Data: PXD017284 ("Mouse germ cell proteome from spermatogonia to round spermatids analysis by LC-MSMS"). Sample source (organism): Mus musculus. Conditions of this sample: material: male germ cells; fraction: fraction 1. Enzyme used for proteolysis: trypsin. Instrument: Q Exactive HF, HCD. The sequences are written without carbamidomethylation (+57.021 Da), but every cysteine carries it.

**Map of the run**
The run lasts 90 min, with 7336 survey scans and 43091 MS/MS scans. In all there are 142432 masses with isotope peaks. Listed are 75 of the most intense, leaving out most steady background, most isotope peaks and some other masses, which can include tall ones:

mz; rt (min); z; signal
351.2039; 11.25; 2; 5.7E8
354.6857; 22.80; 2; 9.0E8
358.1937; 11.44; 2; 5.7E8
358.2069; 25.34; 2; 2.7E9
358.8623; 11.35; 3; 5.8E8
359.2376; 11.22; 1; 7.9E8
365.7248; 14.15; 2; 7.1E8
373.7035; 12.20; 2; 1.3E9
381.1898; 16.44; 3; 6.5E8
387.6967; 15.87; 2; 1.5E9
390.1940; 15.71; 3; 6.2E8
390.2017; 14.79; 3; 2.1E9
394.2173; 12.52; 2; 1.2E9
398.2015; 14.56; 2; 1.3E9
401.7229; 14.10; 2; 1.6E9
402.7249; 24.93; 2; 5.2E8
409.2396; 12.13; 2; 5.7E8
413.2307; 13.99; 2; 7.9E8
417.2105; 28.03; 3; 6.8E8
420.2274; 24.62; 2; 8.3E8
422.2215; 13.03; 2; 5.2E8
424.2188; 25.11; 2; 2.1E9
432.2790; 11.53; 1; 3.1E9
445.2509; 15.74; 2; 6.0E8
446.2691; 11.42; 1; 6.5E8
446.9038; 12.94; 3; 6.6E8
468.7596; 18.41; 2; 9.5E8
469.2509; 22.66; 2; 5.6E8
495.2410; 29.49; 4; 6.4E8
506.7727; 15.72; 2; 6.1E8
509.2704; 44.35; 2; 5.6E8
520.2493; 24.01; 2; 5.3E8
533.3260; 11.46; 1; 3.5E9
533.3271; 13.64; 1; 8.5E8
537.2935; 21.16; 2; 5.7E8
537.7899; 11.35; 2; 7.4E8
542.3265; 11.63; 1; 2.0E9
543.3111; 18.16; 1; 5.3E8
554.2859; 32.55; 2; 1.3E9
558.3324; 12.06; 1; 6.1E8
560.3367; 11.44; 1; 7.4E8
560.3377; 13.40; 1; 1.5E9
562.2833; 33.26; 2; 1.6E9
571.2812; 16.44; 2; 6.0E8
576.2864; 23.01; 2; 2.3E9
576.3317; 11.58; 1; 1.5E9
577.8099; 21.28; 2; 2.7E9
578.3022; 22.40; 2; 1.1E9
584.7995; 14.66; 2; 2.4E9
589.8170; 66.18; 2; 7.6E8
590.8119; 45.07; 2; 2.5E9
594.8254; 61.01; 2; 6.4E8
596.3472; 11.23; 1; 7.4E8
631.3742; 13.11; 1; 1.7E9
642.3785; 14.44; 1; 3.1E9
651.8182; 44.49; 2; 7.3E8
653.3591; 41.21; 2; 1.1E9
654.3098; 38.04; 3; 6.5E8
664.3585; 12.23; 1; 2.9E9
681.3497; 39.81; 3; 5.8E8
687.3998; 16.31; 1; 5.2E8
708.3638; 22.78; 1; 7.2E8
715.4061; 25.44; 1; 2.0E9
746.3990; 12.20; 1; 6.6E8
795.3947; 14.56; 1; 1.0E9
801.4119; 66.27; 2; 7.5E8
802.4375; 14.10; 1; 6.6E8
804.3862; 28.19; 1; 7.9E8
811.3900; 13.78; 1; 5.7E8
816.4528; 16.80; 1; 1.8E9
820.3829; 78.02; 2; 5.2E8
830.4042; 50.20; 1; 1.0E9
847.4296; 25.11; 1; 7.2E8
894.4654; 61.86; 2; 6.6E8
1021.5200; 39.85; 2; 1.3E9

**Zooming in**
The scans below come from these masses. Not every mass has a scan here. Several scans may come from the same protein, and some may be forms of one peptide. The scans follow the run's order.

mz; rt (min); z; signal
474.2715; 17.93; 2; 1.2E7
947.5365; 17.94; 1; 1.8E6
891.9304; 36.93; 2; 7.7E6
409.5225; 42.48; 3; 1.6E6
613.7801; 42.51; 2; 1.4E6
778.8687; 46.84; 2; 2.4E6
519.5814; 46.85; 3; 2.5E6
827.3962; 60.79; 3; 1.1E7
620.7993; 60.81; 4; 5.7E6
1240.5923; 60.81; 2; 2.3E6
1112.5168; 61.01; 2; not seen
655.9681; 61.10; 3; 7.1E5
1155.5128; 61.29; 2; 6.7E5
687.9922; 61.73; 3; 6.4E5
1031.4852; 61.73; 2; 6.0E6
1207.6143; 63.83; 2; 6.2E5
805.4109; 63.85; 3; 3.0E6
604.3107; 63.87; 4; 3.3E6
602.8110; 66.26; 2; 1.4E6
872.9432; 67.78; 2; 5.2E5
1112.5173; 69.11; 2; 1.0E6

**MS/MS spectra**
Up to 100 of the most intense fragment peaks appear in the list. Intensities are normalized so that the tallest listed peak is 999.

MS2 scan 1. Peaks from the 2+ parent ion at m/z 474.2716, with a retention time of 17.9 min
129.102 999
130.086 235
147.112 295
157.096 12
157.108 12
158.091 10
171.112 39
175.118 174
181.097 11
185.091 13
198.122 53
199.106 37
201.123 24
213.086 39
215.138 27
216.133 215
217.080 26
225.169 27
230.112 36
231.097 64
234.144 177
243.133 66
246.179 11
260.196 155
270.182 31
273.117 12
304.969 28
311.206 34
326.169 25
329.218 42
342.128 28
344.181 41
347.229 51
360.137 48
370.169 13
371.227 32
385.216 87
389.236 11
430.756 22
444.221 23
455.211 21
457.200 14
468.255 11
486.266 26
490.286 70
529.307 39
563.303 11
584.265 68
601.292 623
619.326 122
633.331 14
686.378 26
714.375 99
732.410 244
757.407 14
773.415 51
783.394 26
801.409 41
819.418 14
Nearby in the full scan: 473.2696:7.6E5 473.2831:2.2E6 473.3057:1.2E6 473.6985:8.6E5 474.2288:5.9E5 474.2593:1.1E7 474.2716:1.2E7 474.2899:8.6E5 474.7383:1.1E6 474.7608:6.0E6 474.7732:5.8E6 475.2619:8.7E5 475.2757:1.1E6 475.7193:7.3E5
Best hit: SKIETELK
Probability correct: 0.99
Runners-up: nothing close
Peak labels:
* 147.11 = y1+
* 260.20 = y2+
* 389.24 = y3+
* 490.29 = y4+
* 619.33 = y5+
* 732.41 = y6+
* 430.76 = y7++
* 216.13 = b2+
* 329.22 = b3+
* 129.10 = y1-H2O+
* 130.09 = y1-NH3+
* 371.23 = y3-H2O+
* 198.12 = b2-H2O+
* 199.11 = b2-NH3+
* 311.21 = b3-H2O+
* 326.17 = internal-IET-H2O
* 342.13 = internal-ETE-H2O
* 344.18 = internal-IET
* 360.14 = internal-ETE
Likely interfering peptide: RIDTDLSK, 2+, precursor 474.26. Ions: y2+ 234.14, y3+ 347.23, b3+ 385.22, b4+ 486.27, y5+ 563.30, b5+ 601.29, b6+ 714.38, b7+ 801.41

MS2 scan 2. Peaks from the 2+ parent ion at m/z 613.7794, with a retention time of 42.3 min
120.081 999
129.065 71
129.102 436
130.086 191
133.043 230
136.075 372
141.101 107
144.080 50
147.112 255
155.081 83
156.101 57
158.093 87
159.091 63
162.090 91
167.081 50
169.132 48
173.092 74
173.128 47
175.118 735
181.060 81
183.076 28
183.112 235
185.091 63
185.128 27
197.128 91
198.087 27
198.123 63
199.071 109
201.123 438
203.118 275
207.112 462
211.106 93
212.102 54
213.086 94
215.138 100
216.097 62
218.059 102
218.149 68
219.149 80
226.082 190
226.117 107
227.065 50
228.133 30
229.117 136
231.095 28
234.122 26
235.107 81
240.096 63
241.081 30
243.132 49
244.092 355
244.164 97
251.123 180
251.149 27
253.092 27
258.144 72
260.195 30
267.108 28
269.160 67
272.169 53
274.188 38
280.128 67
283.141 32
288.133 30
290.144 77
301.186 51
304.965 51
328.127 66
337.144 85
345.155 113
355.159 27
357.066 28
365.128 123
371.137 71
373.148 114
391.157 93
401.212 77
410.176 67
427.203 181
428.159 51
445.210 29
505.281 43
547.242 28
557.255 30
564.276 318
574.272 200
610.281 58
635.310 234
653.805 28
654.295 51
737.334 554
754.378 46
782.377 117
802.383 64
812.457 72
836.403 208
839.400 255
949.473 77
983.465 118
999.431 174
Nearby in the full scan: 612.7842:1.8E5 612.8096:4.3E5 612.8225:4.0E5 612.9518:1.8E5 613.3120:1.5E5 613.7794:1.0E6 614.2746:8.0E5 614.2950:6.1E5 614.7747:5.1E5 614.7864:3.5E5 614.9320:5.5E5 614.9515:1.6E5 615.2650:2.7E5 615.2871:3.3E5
Best hit: ENFVYFHDR
Probability correct: 0.99
Runners-up: nothing close
Peak labels:
* 175.12 = y1+
* 290.14 = y2+
* 427.20 = y3+
* 574.27 = y4+
* 737.33 = y5+
* 836.40 = y6+
* 983.47 = y7+
* 244.09 = b2+
* 391.16 = b3+
* 158.09 = y1-NH3+
* 410.18 = y3-NH3+
* 226.08 = b2-H2O+
* 227.07 = b2-NH3+
* 373.15 = b3-H2O+
* 216.10 = a2+
* 120.08 = immonium F
* 136.08 = immonium Y

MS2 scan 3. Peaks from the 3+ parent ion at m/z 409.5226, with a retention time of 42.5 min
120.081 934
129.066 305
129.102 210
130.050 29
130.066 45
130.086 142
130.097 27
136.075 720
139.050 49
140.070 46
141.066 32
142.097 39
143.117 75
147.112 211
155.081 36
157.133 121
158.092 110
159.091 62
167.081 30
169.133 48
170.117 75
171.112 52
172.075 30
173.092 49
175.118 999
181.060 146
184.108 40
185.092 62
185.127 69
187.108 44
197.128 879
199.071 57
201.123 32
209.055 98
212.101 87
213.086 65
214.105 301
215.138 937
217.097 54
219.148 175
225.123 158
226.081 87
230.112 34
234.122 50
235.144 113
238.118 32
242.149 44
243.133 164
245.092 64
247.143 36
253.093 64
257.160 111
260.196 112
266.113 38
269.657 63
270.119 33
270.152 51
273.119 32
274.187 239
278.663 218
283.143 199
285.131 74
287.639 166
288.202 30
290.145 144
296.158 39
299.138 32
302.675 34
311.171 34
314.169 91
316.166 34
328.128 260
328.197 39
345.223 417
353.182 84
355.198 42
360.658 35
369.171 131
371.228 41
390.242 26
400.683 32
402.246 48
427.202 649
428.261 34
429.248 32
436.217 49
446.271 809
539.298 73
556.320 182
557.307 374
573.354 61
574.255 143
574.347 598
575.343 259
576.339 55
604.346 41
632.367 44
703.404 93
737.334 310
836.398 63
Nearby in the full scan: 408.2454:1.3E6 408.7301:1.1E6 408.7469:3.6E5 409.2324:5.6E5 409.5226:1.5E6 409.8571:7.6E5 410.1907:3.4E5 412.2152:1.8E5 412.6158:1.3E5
The same neutral mass as scan 2, in a different charge state and at about the same time. Shared peaks include scan 2's y1+, y2+, y3+, y5+ and y6+.
Best hit: ENFVYFHDR
Probability correct: 0.99
Runners-up: nothing close
Peak labels:
* 175.12 = y1+
* 290.15 = y2+
* 427.20 = y3+
* 214.11 = y3++
* 287.64 = y4++
* 737.33 = y5+
* 369.17 = y5++
* 836.40 = y6+
* 158.09 = y1-NH3+
* 273.12 = y2-NH3+
* 360.66 = y5-NH3++
* 226.08 = b2-H2O+
* 120.08 = immonium F
* 136.08 = immonium Y

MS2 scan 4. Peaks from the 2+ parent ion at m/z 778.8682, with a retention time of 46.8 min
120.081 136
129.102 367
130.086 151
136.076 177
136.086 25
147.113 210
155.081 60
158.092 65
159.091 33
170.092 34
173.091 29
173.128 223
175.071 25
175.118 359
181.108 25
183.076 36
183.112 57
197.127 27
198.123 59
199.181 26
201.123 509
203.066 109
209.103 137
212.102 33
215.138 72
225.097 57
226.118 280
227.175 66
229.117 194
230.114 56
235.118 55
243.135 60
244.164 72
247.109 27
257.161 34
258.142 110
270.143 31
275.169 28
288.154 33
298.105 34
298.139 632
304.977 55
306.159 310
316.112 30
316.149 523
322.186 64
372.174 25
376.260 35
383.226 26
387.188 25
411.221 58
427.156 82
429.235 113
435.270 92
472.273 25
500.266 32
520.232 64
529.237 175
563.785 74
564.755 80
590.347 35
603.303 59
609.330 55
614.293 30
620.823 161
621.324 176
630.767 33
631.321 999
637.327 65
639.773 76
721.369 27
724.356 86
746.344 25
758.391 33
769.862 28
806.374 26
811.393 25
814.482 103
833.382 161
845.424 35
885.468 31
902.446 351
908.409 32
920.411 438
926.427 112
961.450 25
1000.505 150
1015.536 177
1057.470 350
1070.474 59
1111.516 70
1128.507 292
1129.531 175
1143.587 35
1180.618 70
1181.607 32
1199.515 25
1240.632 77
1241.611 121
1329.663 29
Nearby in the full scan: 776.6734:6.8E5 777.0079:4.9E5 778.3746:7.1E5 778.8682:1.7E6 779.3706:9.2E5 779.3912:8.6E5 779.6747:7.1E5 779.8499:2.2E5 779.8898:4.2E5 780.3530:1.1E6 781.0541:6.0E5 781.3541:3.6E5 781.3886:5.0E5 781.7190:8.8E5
Best hit: DSLLAHSSDPVEMR
Probability correct: 0.99
Runners-up: nothing close
Peak labels:
* 175.12 = y1+
* 306.16 = y2+
* 631.32 = y5+
* 746.34 = y6+
* 833.38 = y7+
* 920.41 = y8+
* 1057.47 = y9+
* 529.24 = y9++
* 1128.51 = y10+
* 564.76 = y10++
* 203.07 = b2+
* 316.15 = b3+
* 429.24 = b4+
* 500.27 = b5+
* 637.33 = b6+
* 724.36 = b7+
* 811.39 = b8+
* 926.43 = b9+
* 158.09 = y1-NH3+
* 614.29 = y5-NH3+
* 520.23 = y9-H2O++
* 298.14 = b3-H2O+
* 411.22 = b4-H2O+
* 908.41 = b9-H2O+
* 175.07 = a2+
* 288.15 = a3+
* 472.27 = a5+
* 609.33 = a6+
* 769.86 = precursor-H2O++
* 173.13 = internal-SL-CO
* 181.11 = internal-AH-CO
* 183.11 = internal-SL-H2O
* 197.13 = internal-PV
* 199.18 = internal-LL-CO
* 201.12 = internal-SL
* 209.10 = internal-AH
* 225.10 = internal-HS
* 227.18 = internal-LL
* 229.12 = internal-VE
* 322.19 = internal-LAH
* 427.16 = internal-HSSD
* 435.27 = internal-LLAH

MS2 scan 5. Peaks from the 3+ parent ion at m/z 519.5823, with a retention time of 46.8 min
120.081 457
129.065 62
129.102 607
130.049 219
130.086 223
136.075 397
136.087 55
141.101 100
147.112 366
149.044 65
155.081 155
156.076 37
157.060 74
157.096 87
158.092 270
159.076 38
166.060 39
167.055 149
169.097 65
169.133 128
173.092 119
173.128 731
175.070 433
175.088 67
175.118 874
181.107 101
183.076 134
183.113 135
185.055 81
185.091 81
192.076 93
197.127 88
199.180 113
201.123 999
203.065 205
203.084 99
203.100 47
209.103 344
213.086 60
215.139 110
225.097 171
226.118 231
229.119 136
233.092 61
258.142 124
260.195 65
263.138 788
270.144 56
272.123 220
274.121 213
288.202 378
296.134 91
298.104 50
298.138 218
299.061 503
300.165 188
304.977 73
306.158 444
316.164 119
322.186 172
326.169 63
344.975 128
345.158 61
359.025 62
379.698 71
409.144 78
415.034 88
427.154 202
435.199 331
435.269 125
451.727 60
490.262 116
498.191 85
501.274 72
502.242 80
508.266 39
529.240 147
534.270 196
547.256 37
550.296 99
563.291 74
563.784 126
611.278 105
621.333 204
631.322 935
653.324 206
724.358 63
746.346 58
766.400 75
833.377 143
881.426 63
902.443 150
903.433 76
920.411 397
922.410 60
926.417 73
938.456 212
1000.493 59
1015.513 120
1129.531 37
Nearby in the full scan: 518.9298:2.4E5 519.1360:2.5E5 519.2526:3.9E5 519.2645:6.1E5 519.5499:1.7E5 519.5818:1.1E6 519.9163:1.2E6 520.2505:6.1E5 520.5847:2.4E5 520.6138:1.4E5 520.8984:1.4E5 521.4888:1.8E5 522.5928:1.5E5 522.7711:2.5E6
Same neutral mass as scan 4, at another charge and at about the same time. The peaks in common include that scan's b9+, y1+, y2+, y5+, y6+, y7+, y8+ and y9++.
Best hit: DSLLAHSSDPVEMR
Probability correct: 0.99
Runners-up: nothing close
Peak labels:
* 175.12 = y1+
* 306.16 = y2+
* 435.20 = y3+
* 534.27 = y4+
* 631.32 = y5+
* 316.16 = y5++
* 746.35 = y6+
* 833.38 = y7+
* 920.41 = y8+
* 529.24 = y9++
* 203.07 = b2+
* 724.36 = b7+
* 926.42 = b9+
* 158.09 = y1-NH3+
* 185.06 = b2-H2O+
* 298.14 = b3-H2O+
* 175.07 = a2+
* 296.13 = internal-AHS
* 326.17 = internal-PVE
* 427.15 = internal-HSSD
Likely interfering peptide: EADPQLGSHADLFR, 3+, precursor 519.25. Ions: y2+ 322.19, y3+ 435.27, y4+ 550.30, y5+ 621.33, y8+ 902.44

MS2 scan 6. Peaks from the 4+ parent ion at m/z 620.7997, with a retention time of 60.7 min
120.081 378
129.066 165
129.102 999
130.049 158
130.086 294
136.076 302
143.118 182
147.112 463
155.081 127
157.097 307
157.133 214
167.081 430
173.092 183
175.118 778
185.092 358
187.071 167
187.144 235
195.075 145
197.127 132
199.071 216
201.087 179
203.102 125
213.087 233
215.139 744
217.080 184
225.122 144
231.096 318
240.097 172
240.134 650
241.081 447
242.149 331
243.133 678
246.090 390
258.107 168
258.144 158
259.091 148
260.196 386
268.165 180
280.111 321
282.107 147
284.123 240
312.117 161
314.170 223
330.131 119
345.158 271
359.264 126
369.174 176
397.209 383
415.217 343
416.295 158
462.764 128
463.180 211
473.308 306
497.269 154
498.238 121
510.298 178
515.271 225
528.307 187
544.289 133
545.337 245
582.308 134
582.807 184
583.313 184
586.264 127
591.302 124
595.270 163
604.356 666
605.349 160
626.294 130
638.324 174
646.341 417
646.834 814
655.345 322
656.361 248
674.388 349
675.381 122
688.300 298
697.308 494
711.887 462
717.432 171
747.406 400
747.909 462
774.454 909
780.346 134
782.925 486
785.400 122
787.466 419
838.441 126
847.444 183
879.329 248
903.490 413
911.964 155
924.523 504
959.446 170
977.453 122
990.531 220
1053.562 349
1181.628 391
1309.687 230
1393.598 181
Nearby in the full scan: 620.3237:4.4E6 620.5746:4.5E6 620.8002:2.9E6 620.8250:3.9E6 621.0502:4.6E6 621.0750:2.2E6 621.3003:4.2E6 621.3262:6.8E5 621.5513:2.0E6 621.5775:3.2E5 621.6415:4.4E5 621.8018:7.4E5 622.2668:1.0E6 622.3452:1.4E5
Best hit: EKEKPSYDTEADPSEGLMNVLK
Probability correct: 0.99
Runners-up: nothing close
Peak labels:
* 147.11 = y1+
* 260.20 = y2+
* 359.26 = y3+
* 473.31 = y4+
* 604.36 = y5+
* 717.43 = y6+
* 774.45 = y7+
* 903.49 = y8+
* 990.53 = y9+
* 544.29 = y10++
* 258.14 = b2+
* 977.45 = b8+
* 1393.60 = b12+
* 697.31 = b12++
* 626.29 = b17+++
* 129.10 = y1-H2O+
* 130.09 = y1-NH3+
* 240.13 = b2-H2O+
* 369.17 = b3-H2O+
* 185.09 = b3-H2O++
* 497.27 = b4-H2O+
* 959.45 = b8-H2O+
* 595.27 = b10-H2O++
* 688.30 = b12-H2O++
* 780.35 = b14-H2O++
* 284.12 = internal-ADP
* 345.16 = internal-MNV
* 463.18 = internal-PSYD
* 136.08 = immonium Y

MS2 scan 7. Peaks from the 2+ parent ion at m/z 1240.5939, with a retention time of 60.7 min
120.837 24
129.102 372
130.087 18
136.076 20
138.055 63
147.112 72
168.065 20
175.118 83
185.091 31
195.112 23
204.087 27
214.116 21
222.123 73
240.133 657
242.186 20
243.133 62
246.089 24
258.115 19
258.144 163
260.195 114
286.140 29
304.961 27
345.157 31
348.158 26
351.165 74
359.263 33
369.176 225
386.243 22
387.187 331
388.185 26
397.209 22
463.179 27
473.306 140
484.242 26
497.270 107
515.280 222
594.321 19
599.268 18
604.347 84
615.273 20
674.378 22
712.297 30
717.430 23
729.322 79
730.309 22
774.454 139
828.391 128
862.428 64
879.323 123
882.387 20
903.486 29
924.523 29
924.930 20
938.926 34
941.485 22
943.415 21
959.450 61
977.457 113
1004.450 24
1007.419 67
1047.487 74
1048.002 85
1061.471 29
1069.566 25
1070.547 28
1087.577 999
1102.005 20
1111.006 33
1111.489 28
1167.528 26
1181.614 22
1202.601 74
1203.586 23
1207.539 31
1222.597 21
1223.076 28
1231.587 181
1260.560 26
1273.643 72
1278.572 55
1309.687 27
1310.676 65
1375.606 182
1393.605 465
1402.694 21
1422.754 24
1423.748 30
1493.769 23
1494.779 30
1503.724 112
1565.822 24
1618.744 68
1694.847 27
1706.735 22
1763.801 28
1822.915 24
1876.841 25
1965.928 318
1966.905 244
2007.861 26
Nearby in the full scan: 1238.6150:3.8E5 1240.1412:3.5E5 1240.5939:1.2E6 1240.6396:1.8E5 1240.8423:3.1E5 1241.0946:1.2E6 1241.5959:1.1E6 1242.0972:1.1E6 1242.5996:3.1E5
The same neutral mass as scan 6, at another charge and at about the same time. The peaks in common include that scan's y1+, y2+, y3+, y4+, y5+, y6+, y7+ and y8+.
Best hit: EKEKPSYDTEADPSEGLMNVLK
Probability correct: 0.99
Runners-up: nothing close
Peak labels:
* 147.11 = y1+
* 260.20 = y2+
* 359.26 = y3+
* 473.31 = y4+
* 604.35 = y5+
* 717.43 = y6+
* 774.45 = y7+
* 903.49 = y8+
* 1087.58 = y10+
* 1202.60 = y11+
* 1273.64 = y12+
* 1402.69 = y13+
* 1503.72 = y14+
* 1618.74 = y15+
* 1965.93 = y18+
* 1047.49 = y19++
* 258.14 = b2+
* 387.19 = b3+
* 515.28 = b4+
* 862.43 = b7+
* 977.46 = b8+
* 1207.54 = b10+
* 1278.57 = b11+
* 1393.61 = b12+
* 1706.74 = b15+
* 882.39 = b16++
* 1876.84 = b17+
* 938.93 = b17++
* 2007.86 = b18+
* 1004.45 = b18++
* 1061.47 = b19++
* 1111.01 = b20++
* 1167.53 = b21++
* 129.10 = y1-H2O+
* 130.09 = y1-NH3+
* 242.19 = y2-H2O+
* 1069.57 = y10-H2O+
* 1070.55 = y10-NH3+
* 1763.80 = y16-H2O+
* 240.13 = b2-H2O+
* 369.18 = b3-H2O+
* 497.27 = b4-H2O+
* 594.32 = b5-H2O+
* 959.45 = b8-H2O+
* 1260.56 = b11-H2O+
* 1375.61 = b12-H2O+
* 1102.01 = b20-H2O++
* 1231.59 = precursor-H2O++
* 185.09 = internal-PS
* 214.12 = internal-NV
* 246.09 = internal-MN
* 345.16 = internal-MNV
* 463.18 = internal-PSYD
* 484.24 = internal-PSEGL
* 136.08 = immonium Y

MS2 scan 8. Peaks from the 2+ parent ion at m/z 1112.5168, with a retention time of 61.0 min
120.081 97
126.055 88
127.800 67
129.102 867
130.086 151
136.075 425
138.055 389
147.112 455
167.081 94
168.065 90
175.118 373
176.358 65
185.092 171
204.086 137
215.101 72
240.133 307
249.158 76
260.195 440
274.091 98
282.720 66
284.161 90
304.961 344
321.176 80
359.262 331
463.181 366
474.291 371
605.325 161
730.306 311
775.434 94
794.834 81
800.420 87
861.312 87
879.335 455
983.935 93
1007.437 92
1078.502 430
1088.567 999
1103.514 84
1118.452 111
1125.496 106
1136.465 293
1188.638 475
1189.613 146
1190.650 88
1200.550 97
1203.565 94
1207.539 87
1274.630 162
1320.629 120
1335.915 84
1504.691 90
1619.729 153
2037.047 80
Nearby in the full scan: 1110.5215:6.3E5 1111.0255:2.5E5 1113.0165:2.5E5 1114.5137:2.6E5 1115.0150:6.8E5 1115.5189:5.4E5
Compared with scan 6, the neutral mass is about 256.15 Da lighter. Recurring here: scan 6's y1+, y2+ and y3+.
Best hit: EKPSYDTEADPSEGLMN(deam)VLK
Probability correct: 0.99
Runners-up: nothing close
Peak labels:
* 147.11 = y1+
* 260.20 = y2+
* 359.26 = y3+
* 474.29 = y4+
* 605.33 = y5+
* 775.43 = y7+
* 1088.57 = y10+
* 1203.57 = y11+
* 1274.63 = y12+
* 1504.69 = y14+
* 983.94 = y18++
* 1136.47 = b10+
* 1619.73 = b15+
* 129.10 = y1-H2O+
* 130.09 = y1-NH3+
* 240.13 = b2-H2O+
* 1118.45 = b10-H2O+
* 1103.51 = precursor-H2O++
* 167.08 = internal-PS-H2O
* 185.09 = internal-PS
* 215.10 = internal-N(deam)V
* 463.18 = internal-PSYD
* 136.08 = immonium Y

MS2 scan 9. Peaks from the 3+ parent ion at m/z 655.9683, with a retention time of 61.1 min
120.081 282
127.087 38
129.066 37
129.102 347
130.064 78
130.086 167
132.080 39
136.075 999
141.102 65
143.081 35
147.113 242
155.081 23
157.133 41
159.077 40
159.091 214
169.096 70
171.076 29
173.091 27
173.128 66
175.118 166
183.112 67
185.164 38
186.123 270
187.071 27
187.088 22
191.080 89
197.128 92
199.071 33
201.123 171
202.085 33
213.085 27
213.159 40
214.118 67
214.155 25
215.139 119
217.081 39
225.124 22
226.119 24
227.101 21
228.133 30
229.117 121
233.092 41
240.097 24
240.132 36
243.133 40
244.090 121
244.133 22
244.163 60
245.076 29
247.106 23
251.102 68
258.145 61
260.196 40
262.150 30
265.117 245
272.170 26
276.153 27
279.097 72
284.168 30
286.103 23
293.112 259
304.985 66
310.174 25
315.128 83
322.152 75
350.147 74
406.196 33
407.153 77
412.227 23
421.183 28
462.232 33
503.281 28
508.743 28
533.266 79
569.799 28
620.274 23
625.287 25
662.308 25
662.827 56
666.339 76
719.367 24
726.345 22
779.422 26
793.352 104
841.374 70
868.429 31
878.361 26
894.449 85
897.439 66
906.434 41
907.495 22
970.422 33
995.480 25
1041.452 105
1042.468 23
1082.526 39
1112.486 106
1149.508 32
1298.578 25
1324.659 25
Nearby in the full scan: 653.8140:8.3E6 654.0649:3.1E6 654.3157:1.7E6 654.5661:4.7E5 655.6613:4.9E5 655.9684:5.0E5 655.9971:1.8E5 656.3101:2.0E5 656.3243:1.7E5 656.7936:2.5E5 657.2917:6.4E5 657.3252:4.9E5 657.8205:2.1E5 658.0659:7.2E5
Best hit: YELVYWAAEDEGQQHK
Probability correct: 0.99
Runners-up: nothing close
Peak labels:
* 147.11 = y1+
* 284.17 = y2+
* 412.23 = y3+
* 726.35 = y6+
* 841.37 = y7+
* 421.18 = y7++
* 970.42 = y8+
* 1041.45 = y9+
* 1112.49 = y10+
* 1298.58 = y11+
* 293.11 = b2+
* 406.20 = b3+
* 129.10 = y1-H2O+
* 130.09 = y1-NH3+
* 265.12 = a2+
* 315.13 = internal-EGQ
* 136.08 = immonium Y
* 159.09 = immonium W

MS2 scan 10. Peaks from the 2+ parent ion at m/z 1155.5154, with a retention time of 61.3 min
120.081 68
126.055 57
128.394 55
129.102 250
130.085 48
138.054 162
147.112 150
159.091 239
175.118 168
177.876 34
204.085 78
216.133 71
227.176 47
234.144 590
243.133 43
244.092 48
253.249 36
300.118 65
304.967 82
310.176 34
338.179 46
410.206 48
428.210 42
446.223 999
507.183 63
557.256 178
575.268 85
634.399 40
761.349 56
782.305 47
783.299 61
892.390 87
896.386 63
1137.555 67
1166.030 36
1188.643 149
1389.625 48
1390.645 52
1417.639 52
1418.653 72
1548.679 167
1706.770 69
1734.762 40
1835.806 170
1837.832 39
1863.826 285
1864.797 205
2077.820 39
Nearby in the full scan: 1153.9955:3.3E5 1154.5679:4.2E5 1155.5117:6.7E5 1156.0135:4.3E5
Best hit: LEREEIMECQVMWEPDSK isolated at M+1
Probability correct: 0.90
Runners-up: nothing close
Peak labels:
* 147.11 = y1+
* 234.14 = y2+
* 446.22 = y4+
* 575.27 = y5+
* 761.35 = y6+
* 892.39 = y7+
* 243.13 = b2+
* 1417.64 = b11+
* 1548.68 = b12+
* 1734.76 = b13+
* 129.10 = y1-H2O+
* 130.09 = y1-NH3+
* 216.13 = y2-H2O+
* 428.21 = y4-H2O+
* 557.26 = y5-H2O+
* 1706.77 = a13+
* 300.12 = internal-PDS
* 159.09 = immonium W
* 1418.65 = b11+ 13C

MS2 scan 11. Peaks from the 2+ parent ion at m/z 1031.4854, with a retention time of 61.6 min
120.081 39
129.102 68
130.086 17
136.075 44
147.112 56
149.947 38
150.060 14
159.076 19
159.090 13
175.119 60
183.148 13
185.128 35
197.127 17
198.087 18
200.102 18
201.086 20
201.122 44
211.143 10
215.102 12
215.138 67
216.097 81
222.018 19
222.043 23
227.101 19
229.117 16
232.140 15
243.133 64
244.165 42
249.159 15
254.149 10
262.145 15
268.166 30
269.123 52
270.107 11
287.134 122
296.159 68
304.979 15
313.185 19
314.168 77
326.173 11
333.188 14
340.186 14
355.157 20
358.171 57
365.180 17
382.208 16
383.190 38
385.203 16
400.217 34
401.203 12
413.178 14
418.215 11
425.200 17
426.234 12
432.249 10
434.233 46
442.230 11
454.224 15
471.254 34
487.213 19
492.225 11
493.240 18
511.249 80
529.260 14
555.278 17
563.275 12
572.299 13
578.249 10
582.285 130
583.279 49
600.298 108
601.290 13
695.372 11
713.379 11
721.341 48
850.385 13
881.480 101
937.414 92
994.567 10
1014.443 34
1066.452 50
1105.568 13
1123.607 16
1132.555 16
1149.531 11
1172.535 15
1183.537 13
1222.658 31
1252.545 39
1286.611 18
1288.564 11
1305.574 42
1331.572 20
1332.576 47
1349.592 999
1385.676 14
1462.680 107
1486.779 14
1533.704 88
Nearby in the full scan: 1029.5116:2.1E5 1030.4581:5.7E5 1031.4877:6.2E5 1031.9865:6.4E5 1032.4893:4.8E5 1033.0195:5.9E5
Best hit: ELASQALPWESESAETTGR
Probability correct: 0.99
Runners-up: nothing close
Peak labels:
* 175.12 = y1+
* 232.14 = y2+
* 333.19 = y3+
* 434.23 = y4+
* 563.28 = y5+
* 721.34 = y7+
* 850.39 = y8+
* 937.41 = y9+
* 1066.45 = y10+
* 1252.55 = y11+
* 1349.59 = y12+
* 1462.68 = y13+
* 1533.70 = y14+
* 243.13 = b2+
* 314.17 = b3+
* 401.20 = b4+
* 529.26 = b5+
* 600.30 = b6+
* 713.38 = b7+
* 1331.57 = y12-H2O+
* 1332.58 = y12-NH3+
* 296.16 = b3-H2O+
* 383.19 = b4-H2O+
* 511.25 = b5-H2O+
* 582.29 = b6-H2O+
* 583.28 = b6-NH3+
* 695.37 = b7-H2O+
* 215.14 = a2+
* 572.30 = a6+
* 159.08 = internal-AS
* 183.15 = internal-LP-CO
* 185.13 = internal-LA
* 198.09 = internal-SQ-H2O
* 200.10 = internal-QA
* 201.09 = internal-AE
* 211.14 = internal-LP
* 216.10 = internal-SQ
* 269.12 = internal-ASQ-H2O
* 287.13 = internal-ASQ
* 313.19 = internal-QAL
* 358.17 = internal-ASQA
* 400.22 = internal-LASQ
* 413.18 = internal-PWE
* 159.09 = immonium W

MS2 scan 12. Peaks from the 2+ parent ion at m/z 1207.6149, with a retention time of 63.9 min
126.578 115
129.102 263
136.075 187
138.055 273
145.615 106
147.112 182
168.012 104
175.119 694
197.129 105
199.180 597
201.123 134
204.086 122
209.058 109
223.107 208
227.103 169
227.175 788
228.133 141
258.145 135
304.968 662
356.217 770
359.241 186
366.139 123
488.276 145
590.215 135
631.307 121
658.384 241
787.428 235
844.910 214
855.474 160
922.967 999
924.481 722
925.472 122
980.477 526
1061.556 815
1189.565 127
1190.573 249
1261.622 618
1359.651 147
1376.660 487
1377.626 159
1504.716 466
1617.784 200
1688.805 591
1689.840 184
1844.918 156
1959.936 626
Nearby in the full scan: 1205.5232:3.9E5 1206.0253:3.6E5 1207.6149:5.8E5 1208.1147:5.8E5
Best hit: LLEVN(deam)GVALQDAEHHEAVEALR
Probability correct: 0.90
Runners-up: nothing close
Peak labels:
* 175.12 = y1+
* 359.24 = y3+
* 488.28 = y4+
* 658.38 = y6+
* 787.43 = y7+
* 924.48 = y8+
* 1061.56 = y9+
* 1190.57 = y10+
* 1261.62 = y11+
* 631.31 = y11++
* 1376.66 = y12+
* 1504.72 = y13+
* 1617.78 = y14+
* 1688.81 = y15+
* 844.91 = y15++
* 1844.92 = y17+
* 922.97 = y17++
* 1959.94 = y18+
* 980.48 = y18++
* 227.18 = b2+
* 356.22 = b3+
* 1359.65 = y12-NH3+
* 199.18 = a2+
* 228.13 = internal-GVA

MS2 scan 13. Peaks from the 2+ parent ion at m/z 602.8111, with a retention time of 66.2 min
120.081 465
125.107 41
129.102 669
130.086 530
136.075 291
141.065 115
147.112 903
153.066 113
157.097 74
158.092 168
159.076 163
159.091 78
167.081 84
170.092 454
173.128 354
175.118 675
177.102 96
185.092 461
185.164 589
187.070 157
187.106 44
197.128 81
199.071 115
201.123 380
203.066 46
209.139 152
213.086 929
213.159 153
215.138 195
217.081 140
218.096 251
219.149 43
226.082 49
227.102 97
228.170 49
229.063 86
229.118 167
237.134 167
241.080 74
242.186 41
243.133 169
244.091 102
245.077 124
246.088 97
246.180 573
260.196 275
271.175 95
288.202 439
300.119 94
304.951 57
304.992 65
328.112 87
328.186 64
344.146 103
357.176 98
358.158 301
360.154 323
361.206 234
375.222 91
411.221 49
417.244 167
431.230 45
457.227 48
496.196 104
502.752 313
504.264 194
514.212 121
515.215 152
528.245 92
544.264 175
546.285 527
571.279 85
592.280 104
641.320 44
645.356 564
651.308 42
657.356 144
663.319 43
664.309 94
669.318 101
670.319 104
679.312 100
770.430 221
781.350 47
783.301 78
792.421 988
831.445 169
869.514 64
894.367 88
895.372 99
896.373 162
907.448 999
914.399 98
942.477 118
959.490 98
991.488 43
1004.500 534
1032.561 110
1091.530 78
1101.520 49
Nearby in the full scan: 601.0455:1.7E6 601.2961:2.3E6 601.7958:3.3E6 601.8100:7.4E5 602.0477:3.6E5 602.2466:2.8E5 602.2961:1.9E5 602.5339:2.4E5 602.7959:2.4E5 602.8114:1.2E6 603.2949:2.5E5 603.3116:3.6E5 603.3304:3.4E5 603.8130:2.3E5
Best hit: LSPDFVEELR
Probability correct: 0.99
Runners-up: nothing close
Peak labels:
* 175.12 = y1+
* 288.20 = y2+
* 417.24 = y3+
* 546.29 = y4+
* 645.36 = y5+
* 792.42 = y6+
* 907.45 = y7+
* 1004.50 = y8+
* 502.75 = y8++
* 1091.53 = y9+
* 201.12 = b2+
* 158.09 = y1-NH3+
* 271.18 = y2-NH3+
* 641.32 = b6-H2O+
* 173.13 = a2+
* 300.12 = internal-SPD
* 358.16 = internal-VEE
* 360.15 = internal-PDF
* 120.08 = immonium F

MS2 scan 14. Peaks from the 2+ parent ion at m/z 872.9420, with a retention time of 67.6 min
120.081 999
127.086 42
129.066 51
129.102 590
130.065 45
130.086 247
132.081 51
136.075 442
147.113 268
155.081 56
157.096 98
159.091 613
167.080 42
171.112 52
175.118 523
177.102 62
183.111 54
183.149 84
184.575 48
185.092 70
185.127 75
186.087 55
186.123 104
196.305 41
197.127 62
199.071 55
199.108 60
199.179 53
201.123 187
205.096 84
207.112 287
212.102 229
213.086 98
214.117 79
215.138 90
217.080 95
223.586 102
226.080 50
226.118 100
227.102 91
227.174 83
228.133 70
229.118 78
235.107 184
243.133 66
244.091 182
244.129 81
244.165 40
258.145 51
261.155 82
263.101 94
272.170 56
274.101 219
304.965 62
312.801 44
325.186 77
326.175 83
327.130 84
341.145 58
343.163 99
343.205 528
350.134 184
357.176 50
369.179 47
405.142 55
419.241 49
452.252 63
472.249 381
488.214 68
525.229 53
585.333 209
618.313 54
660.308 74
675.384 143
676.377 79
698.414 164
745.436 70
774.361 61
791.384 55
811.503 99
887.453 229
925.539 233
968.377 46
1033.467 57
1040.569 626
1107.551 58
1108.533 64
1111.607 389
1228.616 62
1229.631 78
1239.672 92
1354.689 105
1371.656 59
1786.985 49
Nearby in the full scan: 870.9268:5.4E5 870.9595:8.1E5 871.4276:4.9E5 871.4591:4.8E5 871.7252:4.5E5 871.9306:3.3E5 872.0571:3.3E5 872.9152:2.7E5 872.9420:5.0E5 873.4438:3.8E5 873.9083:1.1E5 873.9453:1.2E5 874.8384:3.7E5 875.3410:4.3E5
Best hit: GVSFDQAN(deam)NLLIEPAR
Probability correct: 0.98
Runners-up: nothing close
Peak labels:
* 175.12 = y1+
* 343.21 = y3+
* 472.25 = y4+
* 585.33 = y5+
* 698.41 = y6+
* 811.50 = y7+
* 925.54 = y8+
* 1040.57 = y9+
* 1111.61 = y10+
* 1239.67 = y11+
* 1354.69 = y12+
* 157.10 = b2+
* 244.13 = b3+
* 326.18 = y3-NH3+
* 226.12 = b3-H2O+
* 488.21 = b5-H2O+
* 129.10 = a2+
* 199.11 = internal-EP-CO
* 199.18 = internal-LL-CO
* 207.11 = internal-SF-CO
* 215.14 = internal-IE-CO
* 227.10 = internal-EP
* 227.17 = internal-LL
* 228.13 = internal-NL
* 235.11 = internal-SF
* 243.13 = internal-IE
* 244.09 = internal-DQ
* 263.10 = internal-FD
* 343.16 = internal-N(deam)NL
* 350.13 = internal-SFD
* 120.08 = immonium F

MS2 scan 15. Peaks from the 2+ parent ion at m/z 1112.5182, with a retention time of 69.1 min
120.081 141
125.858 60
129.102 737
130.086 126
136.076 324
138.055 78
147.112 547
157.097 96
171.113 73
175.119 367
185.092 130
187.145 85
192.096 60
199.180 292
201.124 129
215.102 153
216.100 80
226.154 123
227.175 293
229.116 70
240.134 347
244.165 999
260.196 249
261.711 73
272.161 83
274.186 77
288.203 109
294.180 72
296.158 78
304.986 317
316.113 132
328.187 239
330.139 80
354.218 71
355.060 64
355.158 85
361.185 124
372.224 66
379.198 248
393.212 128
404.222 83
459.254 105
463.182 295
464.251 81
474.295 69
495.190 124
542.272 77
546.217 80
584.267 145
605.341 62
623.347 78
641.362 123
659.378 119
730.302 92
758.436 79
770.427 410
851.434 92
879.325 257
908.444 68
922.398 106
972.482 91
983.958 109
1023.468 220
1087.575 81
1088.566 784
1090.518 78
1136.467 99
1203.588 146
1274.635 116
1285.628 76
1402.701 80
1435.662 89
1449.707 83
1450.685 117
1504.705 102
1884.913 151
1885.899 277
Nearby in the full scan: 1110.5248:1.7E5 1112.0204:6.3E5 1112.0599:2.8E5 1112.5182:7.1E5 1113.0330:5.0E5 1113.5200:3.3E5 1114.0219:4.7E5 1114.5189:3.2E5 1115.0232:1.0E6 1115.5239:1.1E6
Same precursor as scan 8, but 8 min later. The peaks in common include that scan's y1+, y2+, y4+, y10+, y11+, y12+, y14+ and y18++.
Best hit: EKPSYDTEADPSEGLMN(deam)VLK
Probability correct: 0.85
Runners-up: nothing close
Peak labels:
* 147.11 = y1+
* 260.20 = y2+
* 474.30 = y4+
* 605.34 = y5+
* 1088.57 = y10+
* 1203.59 = y11+
* 1274.64 = y12+
* 1504.71 = y14+
* 983.96 = y18++
* 1136.47 = b10+
* 129.10 = y1-H2O+
* 130.09 = y1-NH3+
* 240.13 = b2-H2O+
* 316.11 = internal-EAD
* 328.19 = internal-N(deam)VL
* 463.18 = internal-PSYD
* 136.08 = immonium Y

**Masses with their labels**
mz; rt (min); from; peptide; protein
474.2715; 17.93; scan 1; SKIETELK; Cacybp
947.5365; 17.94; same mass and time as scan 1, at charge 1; SKIETELK; Cacybp
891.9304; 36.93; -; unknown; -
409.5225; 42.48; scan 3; ENFVYFHDR; Slc27a2
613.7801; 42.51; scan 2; ENFVYFHDR; Slc27a2
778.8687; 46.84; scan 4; DSLLAHSSDPVEMR; Ptprf
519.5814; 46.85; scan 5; DSLLAHSSDPVEMR; Ptprf
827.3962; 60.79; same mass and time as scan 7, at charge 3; EKEKPSYDTEADPSEGLMNVLK; Cacybp
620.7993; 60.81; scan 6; EKEKPSYDTEADPSEGLMNVLK; Cacybp
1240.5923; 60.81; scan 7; EKEKPSYDTEADPSEGLMNVLK; Cacybp
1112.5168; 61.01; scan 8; EKPSYDTEADPSEGLMN(deam)VLK; Cacybp
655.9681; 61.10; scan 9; YELVYWAAEDEGQQHK; Ptprf
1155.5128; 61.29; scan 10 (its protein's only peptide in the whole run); LEREEIMECQVMWEPDSK isolated at M+1; Aacs (rests on one peptide)
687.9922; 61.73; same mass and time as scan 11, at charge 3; ELASQALPWESESAETTGR; Scrib
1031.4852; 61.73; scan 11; ELASQALPWESESAETTGR; Scrib
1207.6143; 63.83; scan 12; LLEVN(deam)GVALQDAEHHEAVEALR; Scrib
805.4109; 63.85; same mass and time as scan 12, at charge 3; LLEVN(deam)GVALQDAEHHEAVEALR; Scrib
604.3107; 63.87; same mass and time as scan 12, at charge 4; LLEVN(deam)GVALQDAEHHEAVEALR; Scrib
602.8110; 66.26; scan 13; LSPDFVEELR; a variant or close relative of Scrib
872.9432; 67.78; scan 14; GVSFDQAN(deam)NLLIEPAR; Scrib
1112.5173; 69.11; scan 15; EKPSYDTEADPSEGLMN(deam)VLK; Cacybp

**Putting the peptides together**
- Scans 1, 6, 7, 8 and 15: 3 peptides of Calcyclin-binding protein (Cacybp, Q9CXW3). These scans cover residues 36-43 and 176-197 of its 229 residues.
- Scans 4, 5 and 9: 2 peptides of Receptor-type tyrosine-protein phosphatase F (Ptprf, A2A8L5). These scans cover residues 543-558 and 1295-1308 of its 1898 residues.
- Scans 11, 12, 13 and 14: 4 peptides of Protein scribble homolog (Scrib, Q80U72) or of its close relatives.